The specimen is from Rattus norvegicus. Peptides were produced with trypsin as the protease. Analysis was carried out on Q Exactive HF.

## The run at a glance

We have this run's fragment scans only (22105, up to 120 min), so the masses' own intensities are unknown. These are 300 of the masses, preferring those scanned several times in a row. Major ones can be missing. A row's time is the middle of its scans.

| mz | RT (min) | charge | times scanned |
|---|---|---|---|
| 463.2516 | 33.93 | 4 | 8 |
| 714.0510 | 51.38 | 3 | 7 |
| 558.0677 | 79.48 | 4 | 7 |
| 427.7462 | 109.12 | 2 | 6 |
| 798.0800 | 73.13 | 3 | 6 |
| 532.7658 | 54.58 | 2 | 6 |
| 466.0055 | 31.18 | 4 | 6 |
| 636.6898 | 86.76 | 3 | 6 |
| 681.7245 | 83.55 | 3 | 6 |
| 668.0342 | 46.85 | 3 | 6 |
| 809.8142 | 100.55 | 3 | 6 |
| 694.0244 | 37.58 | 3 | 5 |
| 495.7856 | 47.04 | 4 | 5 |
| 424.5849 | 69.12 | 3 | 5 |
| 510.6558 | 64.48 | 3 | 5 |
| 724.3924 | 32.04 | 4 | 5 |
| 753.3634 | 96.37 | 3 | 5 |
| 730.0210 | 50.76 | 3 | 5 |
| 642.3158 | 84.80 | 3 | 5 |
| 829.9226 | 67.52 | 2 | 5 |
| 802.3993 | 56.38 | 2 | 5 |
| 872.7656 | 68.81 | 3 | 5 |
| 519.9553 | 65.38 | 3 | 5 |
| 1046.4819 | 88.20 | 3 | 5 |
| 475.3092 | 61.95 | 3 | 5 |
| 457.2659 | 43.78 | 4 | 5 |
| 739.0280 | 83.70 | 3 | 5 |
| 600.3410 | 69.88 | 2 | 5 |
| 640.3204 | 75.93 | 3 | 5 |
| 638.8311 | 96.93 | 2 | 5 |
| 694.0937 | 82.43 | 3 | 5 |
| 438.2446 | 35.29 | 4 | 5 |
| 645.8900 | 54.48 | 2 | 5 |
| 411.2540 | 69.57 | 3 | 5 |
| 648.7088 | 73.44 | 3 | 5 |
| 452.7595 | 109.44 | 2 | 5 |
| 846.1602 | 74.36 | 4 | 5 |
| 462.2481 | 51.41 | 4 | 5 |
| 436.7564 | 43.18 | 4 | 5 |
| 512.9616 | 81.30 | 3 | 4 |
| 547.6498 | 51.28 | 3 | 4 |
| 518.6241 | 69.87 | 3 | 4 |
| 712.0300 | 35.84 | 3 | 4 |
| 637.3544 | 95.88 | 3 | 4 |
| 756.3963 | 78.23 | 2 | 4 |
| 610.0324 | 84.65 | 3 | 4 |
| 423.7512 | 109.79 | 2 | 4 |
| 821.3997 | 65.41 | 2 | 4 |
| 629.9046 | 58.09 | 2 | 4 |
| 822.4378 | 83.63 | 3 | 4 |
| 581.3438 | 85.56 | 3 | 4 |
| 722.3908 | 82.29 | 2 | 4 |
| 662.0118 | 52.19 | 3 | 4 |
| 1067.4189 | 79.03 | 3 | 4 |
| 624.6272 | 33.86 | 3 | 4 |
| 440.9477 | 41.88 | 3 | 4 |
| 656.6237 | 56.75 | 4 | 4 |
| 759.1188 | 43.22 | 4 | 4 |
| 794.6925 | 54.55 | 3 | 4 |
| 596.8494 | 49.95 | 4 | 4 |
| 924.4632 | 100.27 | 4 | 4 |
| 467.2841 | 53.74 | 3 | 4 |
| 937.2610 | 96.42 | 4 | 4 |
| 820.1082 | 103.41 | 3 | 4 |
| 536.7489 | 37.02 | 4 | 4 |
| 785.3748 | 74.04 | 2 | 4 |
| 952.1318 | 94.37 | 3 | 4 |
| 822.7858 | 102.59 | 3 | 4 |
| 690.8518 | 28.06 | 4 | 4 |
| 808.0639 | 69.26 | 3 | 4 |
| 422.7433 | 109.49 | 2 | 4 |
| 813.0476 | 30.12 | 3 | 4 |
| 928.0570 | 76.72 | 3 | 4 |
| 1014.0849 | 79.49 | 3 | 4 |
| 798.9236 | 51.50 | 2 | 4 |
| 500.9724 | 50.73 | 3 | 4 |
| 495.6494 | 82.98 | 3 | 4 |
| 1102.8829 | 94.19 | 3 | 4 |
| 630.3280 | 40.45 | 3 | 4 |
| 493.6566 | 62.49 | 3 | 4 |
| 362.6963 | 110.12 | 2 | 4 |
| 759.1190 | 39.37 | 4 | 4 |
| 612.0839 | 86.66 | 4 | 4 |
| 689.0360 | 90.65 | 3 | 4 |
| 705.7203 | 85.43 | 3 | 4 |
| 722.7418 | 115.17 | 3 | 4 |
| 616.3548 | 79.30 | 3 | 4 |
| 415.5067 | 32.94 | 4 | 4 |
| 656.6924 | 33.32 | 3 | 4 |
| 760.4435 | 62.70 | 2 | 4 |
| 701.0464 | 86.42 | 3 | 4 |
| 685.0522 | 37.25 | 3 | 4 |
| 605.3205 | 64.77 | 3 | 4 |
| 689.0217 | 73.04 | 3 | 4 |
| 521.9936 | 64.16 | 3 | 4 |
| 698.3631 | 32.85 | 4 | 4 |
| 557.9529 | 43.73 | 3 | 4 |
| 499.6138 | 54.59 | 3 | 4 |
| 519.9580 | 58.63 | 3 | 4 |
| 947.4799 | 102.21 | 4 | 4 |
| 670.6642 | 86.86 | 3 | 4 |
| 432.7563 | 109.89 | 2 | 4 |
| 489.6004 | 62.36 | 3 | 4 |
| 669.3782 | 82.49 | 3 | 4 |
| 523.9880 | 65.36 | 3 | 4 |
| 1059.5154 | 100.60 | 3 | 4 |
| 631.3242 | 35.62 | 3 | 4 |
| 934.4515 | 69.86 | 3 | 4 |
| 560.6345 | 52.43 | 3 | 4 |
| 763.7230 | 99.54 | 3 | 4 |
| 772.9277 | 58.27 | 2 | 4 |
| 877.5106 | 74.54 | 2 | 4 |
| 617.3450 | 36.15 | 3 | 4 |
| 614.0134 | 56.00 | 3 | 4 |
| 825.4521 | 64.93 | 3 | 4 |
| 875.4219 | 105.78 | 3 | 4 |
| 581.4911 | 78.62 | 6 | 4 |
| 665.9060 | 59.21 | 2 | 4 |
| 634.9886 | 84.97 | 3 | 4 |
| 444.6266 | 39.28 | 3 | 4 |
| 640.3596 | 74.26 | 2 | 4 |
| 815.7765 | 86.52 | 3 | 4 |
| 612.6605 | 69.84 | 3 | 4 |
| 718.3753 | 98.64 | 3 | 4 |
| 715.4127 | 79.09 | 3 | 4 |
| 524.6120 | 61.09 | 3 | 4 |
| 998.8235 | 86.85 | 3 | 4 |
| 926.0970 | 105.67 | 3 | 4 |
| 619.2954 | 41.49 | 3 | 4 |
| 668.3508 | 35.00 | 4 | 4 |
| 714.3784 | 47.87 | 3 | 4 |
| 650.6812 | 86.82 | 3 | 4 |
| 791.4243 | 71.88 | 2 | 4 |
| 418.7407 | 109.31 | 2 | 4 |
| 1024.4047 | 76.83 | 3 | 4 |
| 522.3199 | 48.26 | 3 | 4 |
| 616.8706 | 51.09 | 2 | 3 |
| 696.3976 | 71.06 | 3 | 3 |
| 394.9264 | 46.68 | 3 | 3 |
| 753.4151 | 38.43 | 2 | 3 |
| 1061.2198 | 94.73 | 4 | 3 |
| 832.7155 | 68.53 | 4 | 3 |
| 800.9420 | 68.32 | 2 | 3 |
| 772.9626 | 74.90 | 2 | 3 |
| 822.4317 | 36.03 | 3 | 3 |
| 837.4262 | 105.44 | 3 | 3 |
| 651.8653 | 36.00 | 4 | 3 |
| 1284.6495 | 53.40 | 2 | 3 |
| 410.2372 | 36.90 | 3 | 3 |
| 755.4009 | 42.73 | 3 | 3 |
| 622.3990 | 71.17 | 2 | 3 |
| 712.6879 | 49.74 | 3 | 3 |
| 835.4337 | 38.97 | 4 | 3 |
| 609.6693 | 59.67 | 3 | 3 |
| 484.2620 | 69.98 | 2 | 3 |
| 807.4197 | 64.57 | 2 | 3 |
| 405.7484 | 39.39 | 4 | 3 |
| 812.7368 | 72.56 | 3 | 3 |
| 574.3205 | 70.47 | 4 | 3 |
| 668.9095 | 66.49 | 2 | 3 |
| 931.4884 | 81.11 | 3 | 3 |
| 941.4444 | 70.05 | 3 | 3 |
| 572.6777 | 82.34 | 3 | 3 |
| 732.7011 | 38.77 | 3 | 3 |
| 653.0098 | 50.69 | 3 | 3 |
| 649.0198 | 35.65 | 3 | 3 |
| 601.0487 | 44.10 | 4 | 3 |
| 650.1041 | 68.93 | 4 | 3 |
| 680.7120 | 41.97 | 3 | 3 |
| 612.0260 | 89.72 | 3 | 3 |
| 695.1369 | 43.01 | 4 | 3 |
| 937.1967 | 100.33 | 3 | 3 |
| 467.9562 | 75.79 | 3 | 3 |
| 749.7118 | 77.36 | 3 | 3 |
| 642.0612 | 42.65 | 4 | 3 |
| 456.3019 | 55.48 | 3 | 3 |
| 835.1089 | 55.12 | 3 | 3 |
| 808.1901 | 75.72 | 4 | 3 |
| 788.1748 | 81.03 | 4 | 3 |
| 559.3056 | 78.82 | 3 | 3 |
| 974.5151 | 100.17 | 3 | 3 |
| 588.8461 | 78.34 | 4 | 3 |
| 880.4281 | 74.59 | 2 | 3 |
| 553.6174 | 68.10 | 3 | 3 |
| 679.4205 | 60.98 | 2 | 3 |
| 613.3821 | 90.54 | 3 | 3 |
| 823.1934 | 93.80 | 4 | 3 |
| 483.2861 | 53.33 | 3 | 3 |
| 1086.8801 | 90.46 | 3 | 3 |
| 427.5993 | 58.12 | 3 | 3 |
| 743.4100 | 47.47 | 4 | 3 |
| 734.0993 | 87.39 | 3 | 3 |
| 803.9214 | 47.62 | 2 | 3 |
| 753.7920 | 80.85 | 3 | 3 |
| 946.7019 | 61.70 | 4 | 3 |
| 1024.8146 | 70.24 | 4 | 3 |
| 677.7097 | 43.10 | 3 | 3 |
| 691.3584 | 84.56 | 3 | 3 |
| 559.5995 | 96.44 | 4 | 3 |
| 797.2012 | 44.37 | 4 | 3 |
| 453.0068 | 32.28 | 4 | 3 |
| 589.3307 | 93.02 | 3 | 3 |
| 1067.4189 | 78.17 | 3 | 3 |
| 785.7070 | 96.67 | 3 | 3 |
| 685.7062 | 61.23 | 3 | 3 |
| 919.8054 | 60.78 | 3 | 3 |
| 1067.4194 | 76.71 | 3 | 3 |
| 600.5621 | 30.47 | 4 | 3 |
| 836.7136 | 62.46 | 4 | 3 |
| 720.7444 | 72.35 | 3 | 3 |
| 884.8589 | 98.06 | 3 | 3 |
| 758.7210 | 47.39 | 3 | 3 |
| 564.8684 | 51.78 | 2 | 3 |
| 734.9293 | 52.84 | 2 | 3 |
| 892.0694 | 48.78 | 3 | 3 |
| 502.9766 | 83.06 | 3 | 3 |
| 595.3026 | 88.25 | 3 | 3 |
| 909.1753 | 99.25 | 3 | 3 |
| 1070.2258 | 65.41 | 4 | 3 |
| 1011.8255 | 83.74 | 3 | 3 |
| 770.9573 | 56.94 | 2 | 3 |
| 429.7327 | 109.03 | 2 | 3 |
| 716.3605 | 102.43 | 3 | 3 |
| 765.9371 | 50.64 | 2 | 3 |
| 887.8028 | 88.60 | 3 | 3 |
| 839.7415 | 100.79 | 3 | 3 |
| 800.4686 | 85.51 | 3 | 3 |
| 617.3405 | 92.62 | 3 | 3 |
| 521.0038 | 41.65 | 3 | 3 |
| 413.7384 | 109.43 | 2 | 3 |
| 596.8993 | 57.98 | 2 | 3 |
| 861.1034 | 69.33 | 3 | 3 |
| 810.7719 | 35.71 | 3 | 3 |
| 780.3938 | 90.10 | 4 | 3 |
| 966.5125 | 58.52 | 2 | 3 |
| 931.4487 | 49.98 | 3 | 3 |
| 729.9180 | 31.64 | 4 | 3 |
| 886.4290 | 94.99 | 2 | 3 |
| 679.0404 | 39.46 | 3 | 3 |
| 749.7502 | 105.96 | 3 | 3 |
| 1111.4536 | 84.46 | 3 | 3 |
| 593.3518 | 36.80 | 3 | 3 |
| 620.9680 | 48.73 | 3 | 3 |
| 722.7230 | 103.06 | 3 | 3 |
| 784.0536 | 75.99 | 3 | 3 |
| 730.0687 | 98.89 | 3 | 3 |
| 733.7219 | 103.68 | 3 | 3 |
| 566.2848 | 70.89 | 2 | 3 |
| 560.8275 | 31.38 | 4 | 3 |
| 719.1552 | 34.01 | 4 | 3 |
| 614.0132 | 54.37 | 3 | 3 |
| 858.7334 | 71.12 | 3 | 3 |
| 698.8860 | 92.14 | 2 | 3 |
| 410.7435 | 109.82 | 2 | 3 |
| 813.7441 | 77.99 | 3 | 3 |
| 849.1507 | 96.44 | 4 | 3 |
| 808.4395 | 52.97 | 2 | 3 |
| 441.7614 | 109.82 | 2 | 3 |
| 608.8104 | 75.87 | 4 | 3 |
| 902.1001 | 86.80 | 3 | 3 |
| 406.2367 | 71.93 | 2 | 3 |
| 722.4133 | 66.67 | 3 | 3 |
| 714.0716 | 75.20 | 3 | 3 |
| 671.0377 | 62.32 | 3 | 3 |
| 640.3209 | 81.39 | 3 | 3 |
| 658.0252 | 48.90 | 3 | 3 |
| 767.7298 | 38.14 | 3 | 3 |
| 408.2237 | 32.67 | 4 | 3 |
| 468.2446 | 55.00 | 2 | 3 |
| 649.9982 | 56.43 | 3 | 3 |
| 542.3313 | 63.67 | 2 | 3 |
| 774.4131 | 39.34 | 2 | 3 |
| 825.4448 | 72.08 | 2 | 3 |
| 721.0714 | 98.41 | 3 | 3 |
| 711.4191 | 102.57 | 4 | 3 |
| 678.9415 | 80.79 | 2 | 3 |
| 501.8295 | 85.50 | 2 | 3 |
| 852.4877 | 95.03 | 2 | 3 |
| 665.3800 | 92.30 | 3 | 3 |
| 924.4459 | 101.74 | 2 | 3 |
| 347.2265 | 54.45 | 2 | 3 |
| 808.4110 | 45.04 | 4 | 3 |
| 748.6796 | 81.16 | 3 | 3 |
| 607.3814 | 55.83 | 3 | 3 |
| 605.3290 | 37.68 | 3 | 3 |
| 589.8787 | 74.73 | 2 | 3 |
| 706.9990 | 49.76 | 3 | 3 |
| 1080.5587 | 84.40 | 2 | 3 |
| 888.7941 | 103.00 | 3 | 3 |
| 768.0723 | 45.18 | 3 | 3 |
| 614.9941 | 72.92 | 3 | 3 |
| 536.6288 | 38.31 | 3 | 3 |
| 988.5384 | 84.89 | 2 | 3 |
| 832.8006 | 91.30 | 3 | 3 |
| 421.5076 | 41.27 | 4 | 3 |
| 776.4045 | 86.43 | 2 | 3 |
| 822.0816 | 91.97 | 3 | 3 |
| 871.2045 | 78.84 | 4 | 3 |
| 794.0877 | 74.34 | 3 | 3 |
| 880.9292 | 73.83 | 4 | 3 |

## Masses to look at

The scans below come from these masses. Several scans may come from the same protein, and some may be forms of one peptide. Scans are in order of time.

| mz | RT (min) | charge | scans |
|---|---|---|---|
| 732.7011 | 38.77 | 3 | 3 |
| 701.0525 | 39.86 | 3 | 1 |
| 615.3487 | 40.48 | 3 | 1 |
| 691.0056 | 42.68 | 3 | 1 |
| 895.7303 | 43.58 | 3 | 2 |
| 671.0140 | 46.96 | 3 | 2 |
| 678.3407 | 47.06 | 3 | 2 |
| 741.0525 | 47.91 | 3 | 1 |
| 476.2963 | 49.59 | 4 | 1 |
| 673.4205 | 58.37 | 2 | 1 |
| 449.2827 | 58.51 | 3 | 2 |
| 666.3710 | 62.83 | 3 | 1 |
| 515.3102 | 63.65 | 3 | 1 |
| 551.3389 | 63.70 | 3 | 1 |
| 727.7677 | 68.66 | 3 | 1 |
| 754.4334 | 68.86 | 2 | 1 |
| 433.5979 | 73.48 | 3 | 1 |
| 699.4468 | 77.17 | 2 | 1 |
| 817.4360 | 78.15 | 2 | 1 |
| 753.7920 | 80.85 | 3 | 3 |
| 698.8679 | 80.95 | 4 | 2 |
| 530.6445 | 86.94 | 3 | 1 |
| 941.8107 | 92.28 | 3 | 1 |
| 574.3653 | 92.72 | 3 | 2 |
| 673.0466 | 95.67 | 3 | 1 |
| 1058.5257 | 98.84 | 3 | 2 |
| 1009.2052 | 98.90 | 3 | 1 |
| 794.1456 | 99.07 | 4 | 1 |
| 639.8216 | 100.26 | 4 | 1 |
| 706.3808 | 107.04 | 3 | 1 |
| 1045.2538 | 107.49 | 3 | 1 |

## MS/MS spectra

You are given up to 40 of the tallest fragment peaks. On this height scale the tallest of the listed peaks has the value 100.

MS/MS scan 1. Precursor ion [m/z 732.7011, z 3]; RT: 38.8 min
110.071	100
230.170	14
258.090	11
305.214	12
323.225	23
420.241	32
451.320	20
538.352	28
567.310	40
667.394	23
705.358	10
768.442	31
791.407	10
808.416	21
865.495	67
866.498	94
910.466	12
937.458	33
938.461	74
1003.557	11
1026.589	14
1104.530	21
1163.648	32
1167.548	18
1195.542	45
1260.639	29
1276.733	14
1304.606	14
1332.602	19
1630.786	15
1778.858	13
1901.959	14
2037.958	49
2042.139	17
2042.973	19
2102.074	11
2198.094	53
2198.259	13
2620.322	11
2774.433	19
Possible identities:
- (tmtpro)-DFPGSEPC(cam)HPTESK(tmtpro) (0.99)
Protein: Septin-4 (Septin4, A0A096MJN4)
Peak assignments: 110.071 [imm. H] | 305.214 [tag ion] | 420.241 [b1+] | 451.320 [y1+] | 538.352 [y2+] | 567.310 [b2+] | 667.394 [y3+] | 768.442 [y4+] | 808.416 [b5+] | 865.495 [y5+] | 937.458 [b6+]

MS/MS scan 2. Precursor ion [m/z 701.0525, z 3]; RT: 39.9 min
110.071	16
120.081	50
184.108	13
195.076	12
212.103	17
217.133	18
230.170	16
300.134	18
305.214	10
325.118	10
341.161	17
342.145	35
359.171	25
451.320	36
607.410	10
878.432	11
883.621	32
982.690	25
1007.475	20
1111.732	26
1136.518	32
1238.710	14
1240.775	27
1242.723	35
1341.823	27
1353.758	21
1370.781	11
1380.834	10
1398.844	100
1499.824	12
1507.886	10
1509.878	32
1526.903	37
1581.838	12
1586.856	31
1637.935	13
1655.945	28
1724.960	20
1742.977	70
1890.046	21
Possible identities:
- NPFSEQGTEEVK(tmtpro)K(tmtpro) (0.99)
Protein: Coiled coil domain containing 88A (Ccdc88a, A0ABK0LW68)
Peak assignments: 120.081 [imm. F] | 184.108 [a2+] | 195.076 [b2-NH3+] | 212.103 [b2+] | 305.214 [tag ion] | 341.161 [b3-H2O+] | 342.145 [b3-NH3+] | 359.171 [b3+] | 451.320 [y1+] | 883.621 [y2+] | 982.690 [y3+] | 1111.732 [y4+] | 1240.775 [y5+] | 1341.823 [y6+] | 1380.834 [y7-H2O+] | 1398.844 [y7+] | 1509.878 [y8-NH3+] | 1526.903 [y8+] | 1637.935 [y9-H2O+] | 1655.945 [y9+] | 1724.960 [y10-H2O+] | 1742.977 [y10+] | 1890.046 [y11+]

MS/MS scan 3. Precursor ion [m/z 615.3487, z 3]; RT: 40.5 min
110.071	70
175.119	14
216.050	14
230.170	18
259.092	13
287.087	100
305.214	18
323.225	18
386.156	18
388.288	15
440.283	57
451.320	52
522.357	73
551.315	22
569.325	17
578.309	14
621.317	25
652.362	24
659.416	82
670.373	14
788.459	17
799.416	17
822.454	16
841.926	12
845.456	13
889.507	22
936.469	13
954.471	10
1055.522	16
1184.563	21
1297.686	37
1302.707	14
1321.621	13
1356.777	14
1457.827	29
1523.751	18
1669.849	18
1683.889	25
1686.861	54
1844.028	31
Possible identities: unassigned

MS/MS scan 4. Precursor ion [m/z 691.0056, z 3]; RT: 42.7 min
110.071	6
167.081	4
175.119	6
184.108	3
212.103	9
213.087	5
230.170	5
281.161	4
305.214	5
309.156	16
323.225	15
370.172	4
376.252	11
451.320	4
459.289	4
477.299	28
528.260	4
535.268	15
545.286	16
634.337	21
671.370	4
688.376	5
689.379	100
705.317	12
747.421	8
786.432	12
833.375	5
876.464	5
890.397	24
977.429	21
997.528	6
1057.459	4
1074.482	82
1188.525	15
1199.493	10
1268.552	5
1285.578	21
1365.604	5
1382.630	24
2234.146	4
Possible identities:
- (tmtpro)-ATPDPPNPSGQC(cam)PIC(cam)R (0.99)
Protein: Mitochondrial ribosomal protein S18A (Mrps18a, Q6PDU2)
Peak assignments: 175.119 [y1+] | 184.108 [internal PN-CO] | 212.103 [internal PN] | 213.087 [internal PD] | 305.214 [tag ion] | 309.156 [internal PPN] | 370.172 [internal PSGQ] | 376.252 [b1+] | 459.289 [b2-H2O+] | 477.299 [b2+] | 528.260 [y4-NH3+] | 545.286 [y4+] | 671.370 [b4-H2O+] | 689.379 [b4+] | 705.317 [y5+] | 786.432 [b5+] | 833.375 [y6+] | 890.397 [y7+] | 977.429 [y8+] | 997.528 [b7+] | 1057.459 [y9-NH3+] | 1074.482 [y9+] | 1188.525 [y10+] | 1268.552 [y11-NH3+] | 1285.578 [y11+] | 1365.604 [y12-NH3+] | 1382.630 [y12+]

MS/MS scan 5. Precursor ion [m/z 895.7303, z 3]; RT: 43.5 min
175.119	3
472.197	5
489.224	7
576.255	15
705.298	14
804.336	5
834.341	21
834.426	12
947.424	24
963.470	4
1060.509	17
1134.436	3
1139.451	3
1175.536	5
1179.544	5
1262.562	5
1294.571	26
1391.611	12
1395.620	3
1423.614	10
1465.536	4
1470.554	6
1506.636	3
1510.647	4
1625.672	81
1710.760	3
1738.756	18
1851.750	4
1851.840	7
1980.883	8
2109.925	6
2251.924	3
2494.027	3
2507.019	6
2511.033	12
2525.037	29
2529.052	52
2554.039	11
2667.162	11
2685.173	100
Possible identities:
- (tmtpro)-EREDESEDESDILEESPC(cam)GR (0.99)
Protein: Nuclear receptor-binding protein 2 (Nrbp2, A6HS58)
Peak assignments: 175.119 [y1+] | 472.197 [y4-NH3+] | 489.224 [y4+] | 576.255 [y5+] | 705.298 [y6+] | 804.336 [b11-H2O++] | 834.341 [y7+] | 834.426 [b4+] | 947.424 [y8+] | 963.470 [b5+] | 1060.509 [y9+] | 1175.536 [y10+] | 1179.544 [b7+] | 1262.562 [y11+] | 1294.571 [b8+] | 1391.611 [y12+] | 1395.620 [a9+] | 1423.614 [b9+] | 1506.636 [y13+] | 1510.647 [b10+] | 1625.672 [b11+] | 1710.760 [a12+] | 1738.756 [b12+] | 1851.750 [y16+] | 1851.840 [b13+] | 1980.883 [b14+] | 2109.925 [b15+] | 2251.924 [y19+] | 2494.027 [b19-NH3+] | 2685.173 [prec+]

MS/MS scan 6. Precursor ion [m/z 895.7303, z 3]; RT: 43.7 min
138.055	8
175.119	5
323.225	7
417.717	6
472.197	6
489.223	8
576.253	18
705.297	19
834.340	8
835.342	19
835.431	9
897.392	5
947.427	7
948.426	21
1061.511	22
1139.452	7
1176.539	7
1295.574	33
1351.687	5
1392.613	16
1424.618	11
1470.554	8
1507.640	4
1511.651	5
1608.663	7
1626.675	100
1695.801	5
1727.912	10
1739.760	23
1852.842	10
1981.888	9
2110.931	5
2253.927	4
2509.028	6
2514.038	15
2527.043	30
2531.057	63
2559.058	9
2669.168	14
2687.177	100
Same precursor as scan 5 and at about the same time. The peaks in common include that scan's y1+, y4+, y5+, y6+, y7+ and y8+.
Possible identities:
- (tmtpro)-EREDESEDESDILEESPC(cam)GR (0.90)
Protein: Nuclear receptor-binding protein 2 (Nrbp2, A6HS58)
Peak assignments: 175.119 [y1+] | 417.717 [b4++] | 472.197 [y4-NH3+] | 489.223 [y4+] | 576.253 [y5+] | 705.297 [y6+] | 834.340 [y7+] | 947.427 [y8+]

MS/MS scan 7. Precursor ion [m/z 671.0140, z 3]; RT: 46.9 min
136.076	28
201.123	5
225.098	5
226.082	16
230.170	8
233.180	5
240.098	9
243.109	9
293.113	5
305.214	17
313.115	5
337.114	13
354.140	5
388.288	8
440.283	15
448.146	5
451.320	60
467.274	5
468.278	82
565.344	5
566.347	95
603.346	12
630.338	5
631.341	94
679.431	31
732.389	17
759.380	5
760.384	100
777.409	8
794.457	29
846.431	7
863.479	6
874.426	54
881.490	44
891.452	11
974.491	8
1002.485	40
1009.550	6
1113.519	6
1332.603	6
Possible identities:
- (tmtpro)-YYENQQSDLDK(tmtpro) (0.99)
Protein: Malic enzyme (Me3, A0A0G2K4C6)
Peak assignments: 136.076 [imm. Y] | 243.109 [internal NQ] | 293.113 [internal YE] | 305.214 [tag ion] | 440.283 [a1+] | 451.320 [y1+] | 468.278 [b1+] | 566.347 [y2+] | 603.346 [a2+] | 631.341 [b2+] | 679.431 [y3+] | 732.389 [a3+] | 760.384 [b3+] | 794.457 [y4+] | 846.431 [a4+] | 863.479 [y5-H2O+] | 874.426 [b4+] | 881.490 [y5+] | 974.491 [a5+] | 1002.485 [b5+] | 1009.550 [y6+] | 1113.519 [b6-NH3+] | 1332.603 [b8+]

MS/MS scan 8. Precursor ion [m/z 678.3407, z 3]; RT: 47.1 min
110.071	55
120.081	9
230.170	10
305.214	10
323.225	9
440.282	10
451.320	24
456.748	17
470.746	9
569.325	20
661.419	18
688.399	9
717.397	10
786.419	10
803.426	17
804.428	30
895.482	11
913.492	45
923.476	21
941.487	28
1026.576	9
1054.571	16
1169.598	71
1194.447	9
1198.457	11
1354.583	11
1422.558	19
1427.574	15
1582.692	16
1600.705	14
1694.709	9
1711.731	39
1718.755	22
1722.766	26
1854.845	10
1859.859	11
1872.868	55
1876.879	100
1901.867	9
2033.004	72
Possible identities: unknown

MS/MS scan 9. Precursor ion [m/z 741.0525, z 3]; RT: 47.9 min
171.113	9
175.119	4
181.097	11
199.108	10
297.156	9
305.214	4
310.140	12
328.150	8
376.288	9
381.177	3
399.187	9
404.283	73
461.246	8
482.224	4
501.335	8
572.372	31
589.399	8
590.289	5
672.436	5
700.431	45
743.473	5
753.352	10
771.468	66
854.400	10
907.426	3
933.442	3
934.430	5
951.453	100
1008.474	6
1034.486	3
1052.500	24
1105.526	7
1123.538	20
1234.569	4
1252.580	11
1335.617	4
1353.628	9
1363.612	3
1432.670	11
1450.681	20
Possible identities:
- (tmtpro)-VPAQAPTEATPTYETGQR (0.99)
Protein: Tuberin (Tsc2, P49816)
Peak assignments: 171.113 [internal PT-CO] | 175.119 [y1+] | 181.097 [internal PT-H2O] | 199.108 [internal PT] | 297.156 [internal PAQ] | 305.214 [tag ion] | 310.140 [internal PTE-H2O] | 328.150 [internal PTE] | 376.288 [a1+] | 399.187 [internal APTE] | 404.283 [b1+] | 461.246 [y4+] | 501.335 [b2+] | 572.372 [b3+] | 590.289 [y5+] | 672.436 [a4+] | 700.431 [b4+] | 743.473 [a5+] | 753.352 [y6+] | 771.468 [b5+] | 854.400 [y7+] | 933.442 [y8-H2O+] | 934.430 [y8-NH3+] | 951.453 [y8+] | 1034.486 [y9-H2O+] | 1052.500 [y9+] | 1105.526 [y10-H2O+] | 1123.538 [y10+] | 1234.569 [y11-H2O+] | 1252.580 [y11+] | 1335.617 [y12-H2O+] | 1353.628 [y12+] | 1432.670 [y13-H2O+] | 1450.681 [y13+]

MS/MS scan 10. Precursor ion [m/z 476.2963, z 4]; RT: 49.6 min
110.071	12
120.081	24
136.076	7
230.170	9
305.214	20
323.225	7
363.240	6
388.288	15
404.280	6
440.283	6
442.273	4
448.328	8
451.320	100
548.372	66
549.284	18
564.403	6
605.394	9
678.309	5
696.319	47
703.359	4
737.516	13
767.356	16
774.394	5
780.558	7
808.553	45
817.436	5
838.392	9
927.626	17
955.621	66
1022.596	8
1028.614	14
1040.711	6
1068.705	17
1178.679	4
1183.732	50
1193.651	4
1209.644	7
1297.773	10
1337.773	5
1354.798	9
Possible identities:
- (tmtpro)-K(tmtpro)AFLDNGPK(tmtpro) (0.99)
Protein: Eukaryotic translation initiation factor 4 gamma 2 (Eif4g2, A0ABZ3NNC4)
Peak assignments: 120.081 [imm. F] | 305.214 [tag ion] | 451.320 [y1+] | 548.372 [y2+] | 605.394 [y3+] | 737.516 [b1+] | 780.558 [a2+] | 808.553 [b2+] | 817.436 [y5-NH3+] | 927.626 [a3+] | 955.621 [b3+] | 1040.711 [a4+] | 1068.705 [b4+] | 1183.732 [b5+] | 1297.773 [b6+] | 1337.773 [b7-NH3+] | 1354.798 [b7+]

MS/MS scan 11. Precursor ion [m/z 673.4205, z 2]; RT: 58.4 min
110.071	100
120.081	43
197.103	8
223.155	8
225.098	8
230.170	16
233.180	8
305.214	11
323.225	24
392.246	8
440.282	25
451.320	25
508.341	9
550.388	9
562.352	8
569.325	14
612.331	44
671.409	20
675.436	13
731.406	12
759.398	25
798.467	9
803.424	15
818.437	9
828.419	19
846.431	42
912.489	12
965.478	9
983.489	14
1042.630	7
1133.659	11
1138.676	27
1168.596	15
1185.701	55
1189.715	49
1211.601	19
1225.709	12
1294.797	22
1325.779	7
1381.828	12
Possible identities:
- (tmtpro)-SLGLYGK(tmtpro) (0.90)
Protein: Glutathione S-transferase P (Gstp1, P04906)
Peak assignments: 305.214 [tag ion] | 392.246 [b1+] | 451.320 [y1+] | 508.341 [y2+] | 562.352 [b3+] | 671.409 [y3+] | 675.436 [b4+]

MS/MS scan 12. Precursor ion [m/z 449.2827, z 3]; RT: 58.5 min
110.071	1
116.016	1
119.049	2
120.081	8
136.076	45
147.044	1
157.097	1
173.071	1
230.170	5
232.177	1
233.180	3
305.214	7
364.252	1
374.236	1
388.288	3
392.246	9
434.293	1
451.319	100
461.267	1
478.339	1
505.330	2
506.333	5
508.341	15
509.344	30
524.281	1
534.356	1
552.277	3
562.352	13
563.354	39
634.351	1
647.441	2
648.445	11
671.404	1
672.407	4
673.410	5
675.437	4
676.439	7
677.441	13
Same neutral mass as scan 11, in a different charge state and at about the same time. The peaks in common include that scan's b1+, b3+, b4+, y1+, y2+ and y3+.
Possible identities:
- (tmtpro)-SLGLYGK(tmtpro) (0.99)
Protein: Glutathione S-transferase P (Gstp1, P04906)
Peak assignments: 136.076 [imm. Y] | 305.214 [tag ion] | 364.252 [a1+] | 392.246 [b1+] | 434.293 [y1-NH3+] | 451.319 [y1+] | 505.330 [b2+] | 508.341 [y2+] | 534.356 [a3+] | 562.352 [b3+] | 647.441 [a4+] | 671.404 [y3+] | 675.437 [b4+]

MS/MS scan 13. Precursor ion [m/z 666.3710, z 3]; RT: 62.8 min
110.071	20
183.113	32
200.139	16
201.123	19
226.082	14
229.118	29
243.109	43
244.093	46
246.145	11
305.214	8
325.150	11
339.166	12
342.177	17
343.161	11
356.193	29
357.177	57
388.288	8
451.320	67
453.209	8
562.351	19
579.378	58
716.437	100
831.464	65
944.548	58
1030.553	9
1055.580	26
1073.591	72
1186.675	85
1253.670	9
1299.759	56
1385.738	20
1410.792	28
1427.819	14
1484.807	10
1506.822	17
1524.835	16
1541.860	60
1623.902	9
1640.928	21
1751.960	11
Possible identities:
- IDQVNQLLELDHQK(tmtpro) (0.99)
Protein: COP9 signalosome complex subunit 2 (Cops2, P61203)
Peak assignments: 110.071 [imm. H] | 201.123 [a2+] | 229.118 [b2+] | 243.109 [internal NQ] | 244.093 [internal DQ] | 305.214 [tag ion] | 339.166 [b3-H2O+] | 342.177 [internal QVN] | 343.161 [internal DQV] | 356.193 [internal NQL] | 357.177 [b3+] | 451.320 [y1+] | 562.351 [y2-NH3+] | 579.378 [y2+] | 716.437 [y3+] | 831.464 [y4+] | 944.548 [y5+] | 1055.580 [y6-H2O+] | 1073.591 [y6+] | 1186.675 [y7+] | 1299.759 [y8+] | 1410.792 [y9-NH3+] | 1427.819 [y9+] | 1524.835 [y10-NH3+] | 1541.860 [y10+] | 1623.902 [y11-NH3+] | 1640.928 [y11+] | 1751.960 [y12-NH3+]

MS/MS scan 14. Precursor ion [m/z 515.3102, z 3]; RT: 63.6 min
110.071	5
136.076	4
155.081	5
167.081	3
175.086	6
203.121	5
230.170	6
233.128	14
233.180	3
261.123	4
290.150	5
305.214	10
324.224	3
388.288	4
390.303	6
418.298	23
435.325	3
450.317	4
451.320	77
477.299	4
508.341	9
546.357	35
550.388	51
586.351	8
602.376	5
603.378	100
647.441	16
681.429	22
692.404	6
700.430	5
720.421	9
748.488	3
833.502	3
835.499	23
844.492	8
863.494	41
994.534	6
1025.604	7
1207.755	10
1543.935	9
Possible identities:
- (tmtpro)-LQGPYMVK(tmtpro) (0.99)
Protein: Elongator complex protein 3 (Elp3, D4ACM1)
Peak assignments: 136.076 [imm. Y] | 155.081 [internal GP] | 233.128 [internal PY-CO] | 261.123 [internal PY] | 305.214 [tag ion] | 390.303 [a1+] | 418.298 [b1+] | 451.320 [y1+] | 546.357 [b2+] | 550.388 [y2+] | 586.351 [b3-NH3+] | 603.378 [b3+] | 681.429 [y3+] | 700.430 [b4+] | 835.499 [a5+] | 844.492 [y4+] | 863.494 [b5+] | 994.534 [b6+]

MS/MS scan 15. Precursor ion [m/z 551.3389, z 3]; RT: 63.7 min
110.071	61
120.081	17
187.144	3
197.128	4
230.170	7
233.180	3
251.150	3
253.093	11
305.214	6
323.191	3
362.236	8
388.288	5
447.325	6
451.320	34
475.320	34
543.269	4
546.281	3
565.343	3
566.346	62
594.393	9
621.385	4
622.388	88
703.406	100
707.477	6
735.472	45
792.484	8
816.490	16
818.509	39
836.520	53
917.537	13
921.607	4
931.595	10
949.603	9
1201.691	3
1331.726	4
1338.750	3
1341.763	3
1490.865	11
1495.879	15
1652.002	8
Possible identities:
- (tmtpro)-GLFITIHDK(tmtpro) (0.99)
Protein: Malic enzyme (Me3, A0A0G2K4C6)
Peak assignments: 110.071 [imm. H] | 120.081 [imm. F] | 251.150 [internal IH] | 253.093 [internal HD] | 305.214 [tag ion] | 362.236 [b1+] | 447.325 [a2+] | 451.320 [y1+] | 475.320 [b2+] | 566.346 [y2+] | 594.393 [a3+] | 622.388 [b3+] | 703.406 [y3+] | 707.477 [a4+] | 735.472 [b4+] | 816.490 [y4+] | 818.509 [b5-H2O+] | 836.520 [b5+] | 917.537 [y5+] | 921.607 [a6+] | 931.595 [b6-H2O+] | 949.603 [b6+] | 1201.691 [b8+] | 1652.002 [prec+]

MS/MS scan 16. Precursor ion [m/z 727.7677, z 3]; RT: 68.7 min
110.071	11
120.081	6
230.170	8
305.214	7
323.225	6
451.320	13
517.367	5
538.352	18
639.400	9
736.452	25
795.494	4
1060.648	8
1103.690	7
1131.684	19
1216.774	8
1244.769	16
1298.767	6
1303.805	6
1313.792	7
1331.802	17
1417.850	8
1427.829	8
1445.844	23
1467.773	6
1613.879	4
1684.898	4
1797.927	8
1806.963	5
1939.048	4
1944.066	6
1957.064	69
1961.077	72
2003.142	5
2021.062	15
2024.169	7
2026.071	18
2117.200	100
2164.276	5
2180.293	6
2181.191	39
Possible identities:
- (tmtpro)-ERPIIFALSNPTSK(tmtpro) (0.99)
Protein: Malic enzyme (Me3, A0A0G2K4C6)
Peak assignments: 120.081 [imm. F] | 305.214 [tag ion] | 451.320 [y1+] | 538.352 [y2+] | 639.400 [y3+] | 736.452 [y4+] | 1060.648 [b6+] | 1103.690 [a7+] | 1131.684 [b7+] | 1216.774 [a8+] | 1244.769 [b8+] | 1303.805 [a9+] | 1313.792 [b9-H2O+] | 1331.802 [b9+] | 1417.850 [a10+] | 1427.829 [b10-H2O+] | 1445.844 [b10+]

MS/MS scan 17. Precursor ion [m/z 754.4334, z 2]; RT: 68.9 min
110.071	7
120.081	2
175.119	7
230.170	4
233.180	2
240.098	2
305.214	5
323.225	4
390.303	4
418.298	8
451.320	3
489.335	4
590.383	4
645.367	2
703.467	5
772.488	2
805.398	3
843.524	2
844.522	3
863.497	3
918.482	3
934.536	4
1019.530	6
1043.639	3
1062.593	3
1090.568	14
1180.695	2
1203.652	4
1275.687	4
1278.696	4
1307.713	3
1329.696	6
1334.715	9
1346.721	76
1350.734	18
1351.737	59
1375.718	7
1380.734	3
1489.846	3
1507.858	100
Possible identities:
- (tmtpro)-LATLC(cam)AQLSAR (0.99)
Protein: Sphingomyelin phosphodiesterase (Smpd1, Q5XIA6)
Peak assignments: 175.119 [y1+] | 305.214 [tag ion] | 390.303 [a1+] | 418.298 [b1+] | 489.335 [b2+] | 590.383 [b3+] | 645.367 [y6+] | 703.467 [b4+] | 805.398 [y7+] | 863.497 [b5+] | 918.482 [y8+] | 934.536 [b6+] | 1019.530 [y9+] | 1062.593 [b7+] | 1090.568 [y10+] | 1507.858 [prec+]

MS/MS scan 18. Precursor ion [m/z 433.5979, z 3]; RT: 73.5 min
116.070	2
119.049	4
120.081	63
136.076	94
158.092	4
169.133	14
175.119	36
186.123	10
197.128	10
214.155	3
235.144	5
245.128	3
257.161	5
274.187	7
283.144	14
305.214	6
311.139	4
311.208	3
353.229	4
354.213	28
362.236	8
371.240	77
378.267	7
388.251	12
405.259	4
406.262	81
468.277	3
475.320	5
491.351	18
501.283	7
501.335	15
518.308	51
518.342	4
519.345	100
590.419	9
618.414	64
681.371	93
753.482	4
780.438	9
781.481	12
Possible identities:
- (tmtpro)-TIVYFPVR (0.99)
Protein: Glutathione S-transferase P (Gstp1, P04906)
Peak assignments: 120.081 [imm. F] | 136.076 [imm. Y] | 158.092 [y1-NH3+] | 169.133 [internal PV-CO] | 175.119 [y1+] | 186.123 [y3++] | 197.128 [internal PV] | 245.128 [internal FP] | 257.161 [y2-NH3+] | 274.187 [y2+] | 283.144 [internal YF-CO] | 305.214 [tag ion] | 311.139 [internal YF] | 353.229 [y3-H2O+] | 354.213 [y3-NH3+] | 371.240 [y3+] | 378.267 [a1+] | 406.262 [b1+] | 491.351 [a2+] | 501.283 [y4-NH3+] | 501.335 [b2-H2O+] | 518.308 [y4+] | 519.345 [b2+] | 590.419 [a3+] | 618.414 [b3+] | 681.371 [y5+] | 753.482 [a4+] | 780.438 [y6+] | 781.481 [b4+]

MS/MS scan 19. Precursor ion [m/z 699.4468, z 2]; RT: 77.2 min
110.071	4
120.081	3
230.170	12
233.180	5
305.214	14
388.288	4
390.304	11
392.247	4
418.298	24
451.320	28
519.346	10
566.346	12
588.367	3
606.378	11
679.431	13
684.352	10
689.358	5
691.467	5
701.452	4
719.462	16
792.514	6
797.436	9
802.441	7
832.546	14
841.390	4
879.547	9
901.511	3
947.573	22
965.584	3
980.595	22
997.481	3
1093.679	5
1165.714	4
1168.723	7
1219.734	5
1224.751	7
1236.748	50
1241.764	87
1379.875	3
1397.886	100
Possible identities:
- (tmtpro)-ITSLLDK(tmtpro) (0.99)
Protein: Kalirin (Kalrn, P97924)
Peak assignments: 305.214 [tag ion] | 390.304 [a1+] | 418.298 [b1+] | 451.320 [y1+] | 519.346 [b2+] | 566.346 [y2+] | 588.367 [b3-H2O+] | 606.378 [b3+] | 679.431 [y3+] | 691.467 [a4+] | 701.452 [b4-H2O+] | 719.462 [b4+] | 792.514 [y4+] | 832.546 [b5+] | 879.547 [y5+] | 947.573 [b6+] | 980.595 [y6+] | 1397.886 [prec+]

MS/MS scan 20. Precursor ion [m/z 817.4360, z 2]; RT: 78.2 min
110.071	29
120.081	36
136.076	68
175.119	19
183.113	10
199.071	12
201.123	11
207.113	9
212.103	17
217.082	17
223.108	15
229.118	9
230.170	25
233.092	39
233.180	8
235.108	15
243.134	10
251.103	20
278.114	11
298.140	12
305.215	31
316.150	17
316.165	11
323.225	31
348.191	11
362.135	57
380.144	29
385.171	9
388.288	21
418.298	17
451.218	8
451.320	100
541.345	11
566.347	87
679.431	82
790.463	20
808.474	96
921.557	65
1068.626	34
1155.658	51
Possible identities:
- YSEVSFLELDK(tmtpro) (0.99)
Protein: Nuclear receptor-binding protein 2 (Nrbp2, A6HS58)
Peak assignments: 120.081 [imm. F] | 136.076 [imm. Y] | 199.071 [internal SE-H2O] | 201.123 [internal EV-CO] | 207.113 [internal SF-CO] | 217.082 [internal SE] | 223.108 [a2+] | 229.118 [internal EV] | 233.092 [b2-H2O+] | 235.108 [internal SF] | 243.134 [internal LE] | 251.103 [b2+] | 298.140 [internal SEV-H2O] | 305.215 [tag ion] | 316.150 [internal SEV] | 348.191 [internal SFL] | 362.135 [b3-H2O+] | 380.144 [b3+] | 451.320 [y1+] | 566.347 [y2+] | 679.431 [y3+] | 790.463 [y4-H2O+] | 808.474 [y4+] | 921.557 [y5+] | 1068.626 [y6+] | 1155.658 [y7+]

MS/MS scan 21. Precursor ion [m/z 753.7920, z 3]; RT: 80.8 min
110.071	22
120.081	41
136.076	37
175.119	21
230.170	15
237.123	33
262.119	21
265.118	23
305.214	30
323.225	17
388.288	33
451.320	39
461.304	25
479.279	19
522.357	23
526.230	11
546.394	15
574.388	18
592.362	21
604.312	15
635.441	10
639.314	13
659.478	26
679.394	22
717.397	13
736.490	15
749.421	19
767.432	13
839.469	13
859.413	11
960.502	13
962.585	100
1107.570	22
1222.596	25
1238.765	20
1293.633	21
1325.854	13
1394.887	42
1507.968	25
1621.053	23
Possible identities:
- TYFNILIK(tmtpro)PETLAK(tmtpro) (0.99)
Protein: Nardilysin (Nrdc, P47245)
Peak assignments: 120.081 [imm. F] | 136.076 [imm. Y] | 237.123 [a2+] | 262.119 [internal FN] | 265.118 [b2+] | 305.214 [tag ion] | 451.320 [y1+] | 522.357 [y2+] | 526.230 [b4+] | 546.394 [internal IK(tmtpro)] | 635.441 [y3+] | 639.314 [b5+] | 659.478 [internal LIK(tmtpro)] | 736.490 [y4+] | 962.585 [y6+] | 1394.887 [y7+] | 1507.968 [y8+] | 1621.053 [y9+]

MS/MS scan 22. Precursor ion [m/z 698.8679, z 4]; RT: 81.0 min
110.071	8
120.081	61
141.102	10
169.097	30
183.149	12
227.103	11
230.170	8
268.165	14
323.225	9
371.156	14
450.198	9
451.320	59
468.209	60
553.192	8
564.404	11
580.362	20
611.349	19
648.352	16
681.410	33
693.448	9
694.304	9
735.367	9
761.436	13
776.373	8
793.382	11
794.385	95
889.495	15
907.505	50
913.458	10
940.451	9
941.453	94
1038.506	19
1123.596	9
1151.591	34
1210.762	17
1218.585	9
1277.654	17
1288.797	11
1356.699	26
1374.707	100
Possible identities:
- (tmtpro)-ESGTDFPIPAVPPGTDPETEK(tmtpro) (0.99)
Protein: Septin-4 (Septin4, A0A096MJN4)
Peak assignments: 120.081 [imm. F] | 141.102 [internal PA-CO] | 169.097 [internal PA] | 227.103 [internal PE] | 268.165 [internal PAV] | 371.156 [internal PGTD] | 451.320 [y1+] | 468.209 [internal PPGTD] | 580.362 [y2+] | 681.410 [y3+] | 776.373 [b5-H2O+] | 794.385 [b5+] | 889.495 [y5-H2O+] | 907.505 [y5+] | 913.458 [a6+] | 941.453 [b6+] | 1038.506 [b7+] | 1123.596 [a8+] | 1151.591 [b8+] | 1277.654 [y9+] | 1356.699 [y10-H2O+] | 1374.707 [y10+]

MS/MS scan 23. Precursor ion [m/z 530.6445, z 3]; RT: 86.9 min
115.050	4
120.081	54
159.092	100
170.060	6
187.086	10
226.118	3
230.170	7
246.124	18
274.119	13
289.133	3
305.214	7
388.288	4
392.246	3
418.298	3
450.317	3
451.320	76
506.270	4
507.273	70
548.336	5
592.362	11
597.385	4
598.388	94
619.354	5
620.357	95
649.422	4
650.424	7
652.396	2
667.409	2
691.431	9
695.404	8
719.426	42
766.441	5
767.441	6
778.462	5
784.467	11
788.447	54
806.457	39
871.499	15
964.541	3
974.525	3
Possible identities:
- (tmtpro)-SDLVSWFK(tmtpro) (0.99)
Protein: Nardilysin (Nrdc, P47245)
Peak assignments: 120.081 [imm. F] | 159.092 [imm. W] | 246.124 [internal SW-CO] | 274.119 [internal SW] | 305.214 [tag ion] | 392.246 [b1+] | 451.320 [y1+] | 507.273 [b2+] | 592.362 [a3+] | 598.388 [y2+] | 620.357 [b3+] | 691.431 [a4+] | 719.426 [b4+] | 767.441 [y3-NH3+] | 778.462 [a5+] | 784.467 [y3+] | 788.447 [b5-H2O+] | 806.457 [b5+] | 871.499 [y4+] | 974.525 [b6-H2O+]

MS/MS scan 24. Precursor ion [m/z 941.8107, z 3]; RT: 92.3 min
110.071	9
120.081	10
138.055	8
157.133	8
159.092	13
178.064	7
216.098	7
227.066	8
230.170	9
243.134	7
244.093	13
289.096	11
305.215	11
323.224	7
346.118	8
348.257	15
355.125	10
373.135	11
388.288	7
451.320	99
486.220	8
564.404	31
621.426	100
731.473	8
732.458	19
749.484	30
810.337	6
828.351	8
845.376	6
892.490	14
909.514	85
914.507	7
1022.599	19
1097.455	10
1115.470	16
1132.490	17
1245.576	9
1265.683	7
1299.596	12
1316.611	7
Possible identities:
- WNTDNTLGTEIAIEDQIC(cam)QGLK(tmtpro) (0.99)
Protein: Non-selective voltage-gated ion channel VDAC2 (Vdac2, P81155)
Peak assignments: 159.092 [imm. W] | 216.098 [internal NT] | 243.134 [internal EI] | 244.093 [internal DQ] | 289.096 [internal C(cam)Q] | 305.215 [tag ion] | 346.118 [internal C(cam)QG] | 355.125 [internal EDQ-H2O] | 373.135 [internal EDQ] | 451.320 [y1+] | 486.220 [internal IEDQ] | 564.404 [y2+] | 621.426 [y3+] | 731.473 [y4-H2O+] | 732.458 [y4-NH3+] | 749.484 [y4+] | 828.351 [b7-NH3+] | 845.376 [b7+] | 892.490 [y5-NH3+] | 909.514 [y5+] | 1022.599 [y6+] | 1115.470 [b10-NH3+] | 1132.490 [b10+] | 1245.576 [b11+] | 1265.683 [y8+] | 1299.596 [b12-NH3+] | 1316.611 [b12+]

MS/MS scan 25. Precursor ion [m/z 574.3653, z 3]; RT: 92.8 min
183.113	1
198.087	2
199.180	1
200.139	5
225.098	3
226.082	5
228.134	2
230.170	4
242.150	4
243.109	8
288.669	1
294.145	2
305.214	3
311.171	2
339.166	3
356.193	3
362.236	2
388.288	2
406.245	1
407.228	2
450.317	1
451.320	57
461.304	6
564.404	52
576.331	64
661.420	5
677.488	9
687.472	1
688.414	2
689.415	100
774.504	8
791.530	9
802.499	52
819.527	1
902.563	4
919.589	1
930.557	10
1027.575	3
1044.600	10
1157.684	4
Possible identities:
- (tmtpro)-GVDLLQNLIK(tmtpro) (0.99)
Protein: Arf-GAP with SH3 domain, ANK repeat and PH domain-containing protein 1 (Asap1, Q1AAU6)
Peak assignments: 200.139 [internal NL-CO] | 228.134 [internal NL] | 242.150 [internal LQ] | 243.109 [internal QN] | 305.214 [tag ion] | 356.193 [internal LQN] | 362.236 [b1+] | 451.320 [y1+] | 461.304 [b2+] | 564.404 [y2+] | 576.331 [b3+] | 661.420 [a4+] | 677.488 [y3+] | 689.415 [b4+] | 774.504 [y4-NH3+] | 791.530 [y4+] | 802.499 [b5+] | 902.563 [y5-NH3+] | 919.589 [y5+] | 930.557 [b6+] | 1027.575 [b7-NH3+] | 1044.600 [b7+] | 1157.684 [b8+]

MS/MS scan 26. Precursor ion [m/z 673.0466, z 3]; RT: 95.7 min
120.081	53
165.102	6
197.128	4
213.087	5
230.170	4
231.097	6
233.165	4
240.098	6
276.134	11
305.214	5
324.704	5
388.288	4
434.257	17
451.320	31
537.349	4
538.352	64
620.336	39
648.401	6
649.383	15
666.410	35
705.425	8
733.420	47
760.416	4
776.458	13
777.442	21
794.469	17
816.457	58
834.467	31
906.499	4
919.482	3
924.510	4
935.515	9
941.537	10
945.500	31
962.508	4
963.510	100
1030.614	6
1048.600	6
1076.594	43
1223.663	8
Possible identities:
- (tmtpro)-EWLTELFQQSK(tmtpro) (0.99)
Protein: Eukaryotic translation initiation factor 4 gamma 2 (Eif4g2, A0ABZ3NNC4)
Peak assignments: 120.081 [imm. F] | 213.087 [internal TE-H2O] | 231.097 [internal TE] | 276.134 [internal FQ] | 305.214 [tag ion] | 324.704 [y3-H2O++] | 434.257 [b1+] | 451.320 [y1+] | 538.352 [y2+] | 620.336 [b2+] | 648.401 [y3-H2O+] | 649.383 [y3-NH3+] | 666.410 [y3+] | 705.425 [a3+] | 733.420 [b3+] | 776.458 [y4-H2O+] | 777.442 [y4-NH3+] | 794.469 [y4+] | 816.457 [b4-H2O+] | 834.467 [b4+] | 924.510 [y5-NH3+] | 935.515 [a5+] | 941.537 [y5+] | 945.500 [b5-H2O+] | 963.510 [b5+] | 1048.600 [a6+] | 1076.594 [b6+] | 1223.663 [b7+]

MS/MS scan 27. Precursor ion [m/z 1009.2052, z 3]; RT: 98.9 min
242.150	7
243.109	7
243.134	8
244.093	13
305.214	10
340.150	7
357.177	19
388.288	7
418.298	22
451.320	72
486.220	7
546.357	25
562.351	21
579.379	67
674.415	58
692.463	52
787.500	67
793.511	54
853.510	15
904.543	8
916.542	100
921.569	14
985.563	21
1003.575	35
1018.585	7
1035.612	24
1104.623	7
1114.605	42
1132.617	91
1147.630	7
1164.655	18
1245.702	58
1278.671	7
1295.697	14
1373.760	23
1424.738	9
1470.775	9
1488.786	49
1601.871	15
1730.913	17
Possible identities:
- (tmtpro)-IQQLESELQDLEMENQTLQK(tmtpro) (0.99)
Protein: Coiled coil domain containing 88A (Ccdc88a, A0ABK0LW68)
Peak assignments: 242.150 [internal QL] | 243.109 [internal NQ] | 243.134 [internal LE] | 244.093 [internal QD] | 305.214 [tag ion] | 357.177 [internal LQD] | 418.298 [b1+] | 451.320 [y1+] | 486.220 [internal ELQD] | 546.357 [b2+] | 562.351 [y2-NH3+] | 579.379 [y2+] | 674.415 [b3+] | 692.463 [y3+] | 787.500 [b4+] | 793.511 [y4+] | 904.543 [y5-NH3+] | 916.542 [b5+] | 921.569 [y5+] | 985.563 [b6-H2O+] | 1003.575 [b6+] | 1018.585 [y6-NH3+] | 1035.612 [y6+] | 1104.623 [a7+] | 1114.605 [b7-H2O+] | 1132.617 [b7+] | 1147.630 [y7-NH3+] | 1164.655 [y7+] | 1245.702 [b8+] | 1278.671 [y8-NH3+] | 1295.697 [y8+] | 1373.760 [b9+] | 1424.738 [y9+] | 1470.775 [b10-H2O+] | 1488.786 [b10+] | 1601.871 [b11+] | 1730.913 [b12+]

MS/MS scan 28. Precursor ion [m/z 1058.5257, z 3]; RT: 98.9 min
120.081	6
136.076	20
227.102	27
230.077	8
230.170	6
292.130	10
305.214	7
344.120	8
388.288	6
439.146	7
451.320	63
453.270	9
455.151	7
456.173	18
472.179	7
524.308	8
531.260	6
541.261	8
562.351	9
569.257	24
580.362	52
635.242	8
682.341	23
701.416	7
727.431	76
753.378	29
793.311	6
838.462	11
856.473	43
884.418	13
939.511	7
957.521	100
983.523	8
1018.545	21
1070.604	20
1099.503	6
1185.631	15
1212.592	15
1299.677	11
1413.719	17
Possible identities:
- NDPEILAMTNLVSAYQNNDITEFEK(tmtpro) (0.99)
Protein: COP9 signalosome complex subunit 2 (Cops2, P61203)
Peak assignments: 120.081 [imm. F] | 136.076 [imm. Y] | 227.102 [internal PE] | 230.077 [b2+] | 292.130 [internal YQ] | 305.214 [tag ion] | 344.120 [internal NND] | 439.146 [b4-NH3+] | 451.320 [y1+] | 453.270 [internal PEIL] | 456.173 [b4+] | 472.179 [internal QNND] | 524.308 [internal PEILA] | 541.261 [a5+] | 562.351 [y2-H2O+] | 569.257 [b5+] | 580.362 [y2+] | 682.341 [b6+] | 727.431 [y3+] | 753.378 [b7+] | 838.462 [y4-H2O+] | 856.473 [y4+] | 884.418 [b8+] | 939.511 [y5-H2O+] | 957.521 [y5+] | 1070.604 [y6+] | 1099.503 [b10+] | 1185.631 [y7+] | 1212.592 [b11+] | 1299.677 [y8+] | 1413.719 [y9+]

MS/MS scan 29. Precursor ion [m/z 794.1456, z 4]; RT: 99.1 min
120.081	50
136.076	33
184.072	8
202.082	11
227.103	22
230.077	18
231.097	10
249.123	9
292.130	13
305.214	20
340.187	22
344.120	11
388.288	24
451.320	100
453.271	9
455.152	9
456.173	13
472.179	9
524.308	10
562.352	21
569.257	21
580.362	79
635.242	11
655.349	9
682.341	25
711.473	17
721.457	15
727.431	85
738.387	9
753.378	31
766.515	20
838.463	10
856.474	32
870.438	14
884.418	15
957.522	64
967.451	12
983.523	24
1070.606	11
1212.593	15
The same neutral mass as scan 28, in a different charge state and at about the same time. Shared peaks include that scan's b8+, b11+, y1+, y2+, y3+, y4+, y5+ and y6+.
Possible identities:
- NDPEILAMTNLVSAYQNNDITEFEK(tmtpro) (0.99)
Protein: COP9 signalosome complex subunit 2 (Cops2, P61203)
Peak assignments: 120.081 [imm. F] | 136.076 [imm. Y] | 202.082 [a2+] | 227.103 [internal PE] | 230.077 [b2+] | 231.097 [internal TE] | 292.130 [internal YQ] | 305.214 [tag ion] | 340.187 [internal PEI] | 344.120 [internal NND] | 451.320 [y1+] | 453.271 [internal PEIL] | 456.173 [b4+] | 472.179 [internal QNND] | 524.308 [internal PEILA] | 562.352 [y2-H2O+] | 569.257 [b5+] | 580.362 [y2+] | 655.349 [internal PEILAM] | 682.341 [b6+] | 727.431 [y3+] | 753.378 [b7+] | 838.463 [y4-H2O+] | 856.474 [y4+] | 884.418 [b8+] | 957.522 [y5+] | 967.451 [b9-H2O+] | 1070.606 [y6+] | 1212.593 [b11+]

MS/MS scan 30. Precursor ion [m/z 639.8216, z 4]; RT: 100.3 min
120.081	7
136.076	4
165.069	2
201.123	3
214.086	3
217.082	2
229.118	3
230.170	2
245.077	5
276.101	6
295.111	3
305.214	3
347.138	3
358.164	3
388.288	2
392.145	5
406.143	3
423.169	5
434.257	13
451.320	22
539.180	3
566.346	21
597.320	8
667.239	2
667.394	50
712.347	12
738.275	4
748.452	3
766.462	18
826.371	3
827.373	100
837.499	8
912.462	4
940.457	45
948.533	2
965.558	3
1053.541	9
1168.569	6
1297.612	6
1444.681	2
Possible identities:
- (tmtpro)-EYDDLLDEFM(ox)QAVTDK(tmtpro) (0.99)
Protein: Malic enzyme (Me3, A0A0G2K4C6)
Peak assignments: 120.081 [imm. F] | 136.076 [imm. Y] | 201.123 [internal VT] | 217.082 [internal TD] | 229.118 [internal DL] | 245.077 [internal DE] | 276.101 [internal M(ox)Q] | 295.111 [internal FM(ox)] | 305.214 [tag ion] | 347.138 [internal M(ox)QA] | 358.164 [internal LDE] | 392.145 [internal DEF] | 423.169 [internal FM(ox)Q] | 434.257 [b1+] | 451.320 [y1+] | 539.180 [internal DEFM(ox)] | 566.346 [y2+] | 597.320 [b2+] | 667.394 [y3+] | 712.347 [b3+] | 748.452 [y4-H2O+] | 766.462 [y4+] | 827.373 [b4+] | 837.499 [y5+] | 912.462 [a5+] | 940.457 [b5+] | 948.533 [y6-NH3+] | 965.558 [y6+] | 1053.541 [b6+] | 1168.569 [b7+] | 1297.612 [b8+] | 1444.681 [b9+]

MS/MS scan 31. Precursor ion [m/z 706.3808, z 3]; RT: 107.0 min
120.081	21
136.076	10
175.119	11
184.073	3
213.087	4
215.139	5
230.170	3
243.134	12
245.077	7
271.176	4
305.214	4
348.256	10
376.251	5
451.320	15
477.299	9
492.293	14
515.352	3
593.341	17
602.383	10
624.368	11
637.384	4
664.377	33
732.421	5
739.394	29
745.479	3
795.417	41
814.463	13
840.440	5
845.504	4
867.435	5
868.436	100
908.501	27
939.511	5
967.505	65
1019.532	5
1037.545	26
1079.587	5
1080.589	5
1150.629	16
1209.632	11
Possible identities:
- (tmtpro)-ATFDEVLELMATGFLR (0.99)
Protein: HEAT repeat containing 5B (Heatr5b, A0ABK0LGW6)
Peak assignments: 120.081 [imm. F] | 175.119 [y1+] | 215.139 [internal LE-CO] | 243.134 [internal LE] | 245.077 [internal DE] | 271.176 [y2-NH3+] | 305.214 [tag ion] | 348.256 [a1+] | 376.251 [b1+] | 477.299 [b2+] | 492.293 [y4+] | 593.341 [y5+] | 624.368 [b3+] | 664.377 [y6+] | 739.394 [b4+] | 795.417 [y7+] | 840.440 [a5+] | 868.436 [b5+] | 908.501 [y8+] | 939.511 [a6+] | 967.505 [b6+] | 1019.532 [y9-H2O+] | 1037.545 [y9+] | 1080.589 [b7+] | 1150.629 [y10+] | 1209.632 [b8+]

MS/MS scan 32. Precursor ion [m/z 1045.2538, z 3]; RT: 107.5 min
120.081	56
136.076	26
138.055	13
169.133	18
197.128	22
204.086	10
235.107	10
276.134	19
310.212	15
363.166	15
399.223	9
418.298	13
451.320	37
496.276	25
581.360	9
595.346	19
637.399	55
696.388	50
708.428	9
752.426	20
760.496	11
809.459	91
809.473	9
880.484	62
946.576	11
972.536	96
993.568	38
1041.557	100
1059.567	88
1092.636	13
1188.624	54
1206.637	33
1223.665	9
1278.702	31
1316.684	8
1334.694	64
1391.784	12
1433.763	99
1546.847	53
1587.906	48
Possible identities:
- (tmtpro)-LYDLYSFQVIPVIGEVIAGDWK(tmtpro) (0.99)
Protein: 2-methoxy-6-polyprenyl-1,4-benzoquinol methylase, mitochondrial (Coq5, Q4G064)
Peak assignments: 120.081 [imm. F] | 136.076 [imm. Y] | 169.133 [internal PV-CO] | 197.128 [internal PV] | 235.107 [internal SF] | 276.134 [internal FQ] | 310.212 [internal VIP] | 363.166 [internal SFQ] | 399.223 [internal VIGE] | 418.298 [b1+] | 451.320 [y1+] | 496.276 [internal PVIGE] | 581.360 [b2+] | 595.346 [internal PVIGEV] | 637.399 [y2+] | 696.388 [b3+] | 752.426 [y3+] | 809.473 [b4+] | 880.484 [y5+] | 972.536 [b5+] | 993.568 [y6+] | 1041.557 [b6-H2O+] | 1059.567 [b6+] | 1092.636 [y7+] | 1188.624 [b7-H2O+] | 1206.637 [b7+] | 1278.702 [y9+] | 1316.684 [b8-H2O+] | 1334.694 [b8+] | 1391.784 [y10+] | 1433.763 [b9+] | 1546.847 [b10+] | 1587.906 [y12+]

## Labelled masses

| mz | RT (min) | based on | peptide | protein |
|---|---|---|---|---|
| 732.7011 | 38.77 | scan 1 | (tmtpro)-DFPGSEPC(cam)HPTESK(tmtpro) | Septin4 |
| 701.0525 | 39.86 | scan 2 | NPFSEQGTEEVK(tmtpro)K(tmtpro) | Ccdc88a |
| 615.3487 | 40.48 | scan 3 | not assigned | - |
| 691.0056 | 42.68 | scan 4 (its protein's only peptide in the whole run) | (tmtpro)-ATPDPPNPSGQC(cam)PIC(cam)R | Mrps18a (rests on one peptide) |
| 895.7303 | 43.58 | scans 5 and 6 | (tmtpro)-EREDESEDESDILEESPC(cam)GR | Nrbp2 |
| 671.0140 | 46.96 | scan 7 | (tmtpro)-YYENQQSDLDK(tmtpro) | Me3 |
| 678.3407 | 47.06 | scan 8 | not assigned | - |
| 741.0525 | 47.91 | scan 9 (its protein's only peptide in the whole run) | (tmtpro)-VPAQAPTEATPTYETGQR | Tsc2 (rests on one peptide) |
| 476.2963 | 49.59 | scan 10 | (tmtpro)-K(tmtpro)AFLDNGPK(tmtpro) | Eif4g2 |
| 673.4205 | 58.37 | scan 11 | (tmtpro)-SLGLYGK(tmtpro) | Gstp1 |
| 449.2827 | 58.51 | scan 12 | (tmtpro)-SLGLYGK(tmtpro) | Gstp1 |
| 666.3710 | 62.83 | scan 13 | IDQVNQLLELDHQK(tmtpro) | Cops2 |
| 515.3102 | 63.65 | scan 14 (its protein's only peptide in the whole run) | (tmtpro)-LQGPYMVK(tmtpro) | Elp3 (rests on one peptide) |
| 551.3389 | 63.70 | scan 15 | (tmtpro)-GLFITIHDK(tmtpro) | Me3 |
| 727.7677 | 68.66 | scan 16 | (tmtpro)-ERPIIFALSNPTSK(tmtpro) | Me3 |
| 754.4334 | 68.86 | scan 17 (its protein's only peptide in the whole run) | (tmtpro)-LATLC(cam)AQLSAR | Smpd1 (rests on one peptide) |
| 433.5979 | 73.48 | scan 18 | (tmtpro)-TIVYFPVR | Gstp1 |
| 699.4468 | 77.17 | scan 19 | (tmtpro)-ITSLLDK(tmtpro) | Kalrn |
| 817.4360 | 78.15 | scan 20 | YSEVSFLELDK(tmtpro) | Nrbp2 |
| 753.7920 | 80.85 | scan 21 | TYFNILIK(tmtpro)PETLAK(tmtpro) | Nrdc |
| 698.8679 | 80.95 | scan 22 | (tmtpro)-ESGTDFPIPAVPPGTDPETEK(tmtpro) | Septin4 |
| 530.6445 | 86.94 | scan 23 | (tmtpro)-SDLVSWFK(tmtpro) | Nrdc |
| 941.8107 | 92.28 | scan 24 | WNTDNTLGTEIAIEDQIC(cam)QGLK(tmtpro) | Vdac2 |
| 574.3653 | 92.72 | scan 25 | (tmtpro)-GVDLLQNLIK(tmtpro) | Asap1 |
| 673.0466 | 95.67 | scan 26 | (tmtpro)-EWLTELFQQSK(tmtpro) | Eif4g2 |
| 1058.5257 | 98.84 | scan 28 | NDPEILAMTNLVSAYQNNDITEFEK(tmtpro) | Cops2 |
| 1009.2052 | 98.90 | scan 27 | (tmtpro)-IQQLESELQDLEMENQTLQK(tmtpro) | Ccdc88a |
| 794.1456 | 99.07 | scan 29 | NDPEILAMTNLVSAYQNNDITEFEK(tmtpro) | Cops2 |
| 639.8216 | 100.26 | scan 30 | (tmtpro)-EYDDLLDEFM(ox)QAVTDK(tmtpro) | Me3 |
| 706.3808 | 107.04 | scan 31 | (tmtpro)-ATFDEVLELMATGFLR | Heatr5b |
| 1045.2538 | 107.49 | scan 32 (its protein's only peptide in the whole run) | (tmtpro)-LYDLYSFQVIPVIGEVIAGDWK(tmtpro) | Coq5 (rests on one peptide) |

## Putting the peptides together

- Scans 1 and 22: 2 peptides of Septin-4 (Septin4, A0A096MJN4). These scans cover residues 21-34 and 412-432 of its 459 residues.
- Scans 2 and 27: 2 peptides of Coiled coil domain containing 88A (Ccdc88a, A0ABK0LW68). These scans cover residues 111-123 and 779-798 of its 2016 residues.
- Scans 5, 6 and 20: 2 peptides of Nuclear receptor-binding protein 2 (Nrbp2, A6HS58). These scans cover residues 15-34 and 358-368 of its 499 residues.
- Scans 7, 15, 16 and 30: 4 peptides of Malic enzyme (Me3, A0A0G2K4C6). These scans cover residues 96-106, 157-165, 309-324 and 488-501 of its 658 residues.
- Scans 10 and 26: 2 peptides of Eukaryotic translation initiation factor 4 gamma 2 (Eif4g2, A0ABZ3NNC4). These scans cover residues 313-321 and 687-697 of its 906 residues.
- Scans 11, 12 and 18: 2 peptides of Glutathione S-transferase P (Gstp1, P04906). These scans cover residues 5-12 and 76-82 of its 210 residues.
- Scans 13, 28 and 29: 2 peptides of COP9 signalosome complex subunit 2 (Cops2, P61203). These scans cover residues 304-328 and 402-415 of its 443 residues.
- Scans 21 and 23: 2 peptides of Nardilysin (Nrdc, P47245). These scans cover residues 812-825 and 1077-1084 of its 1161 residues.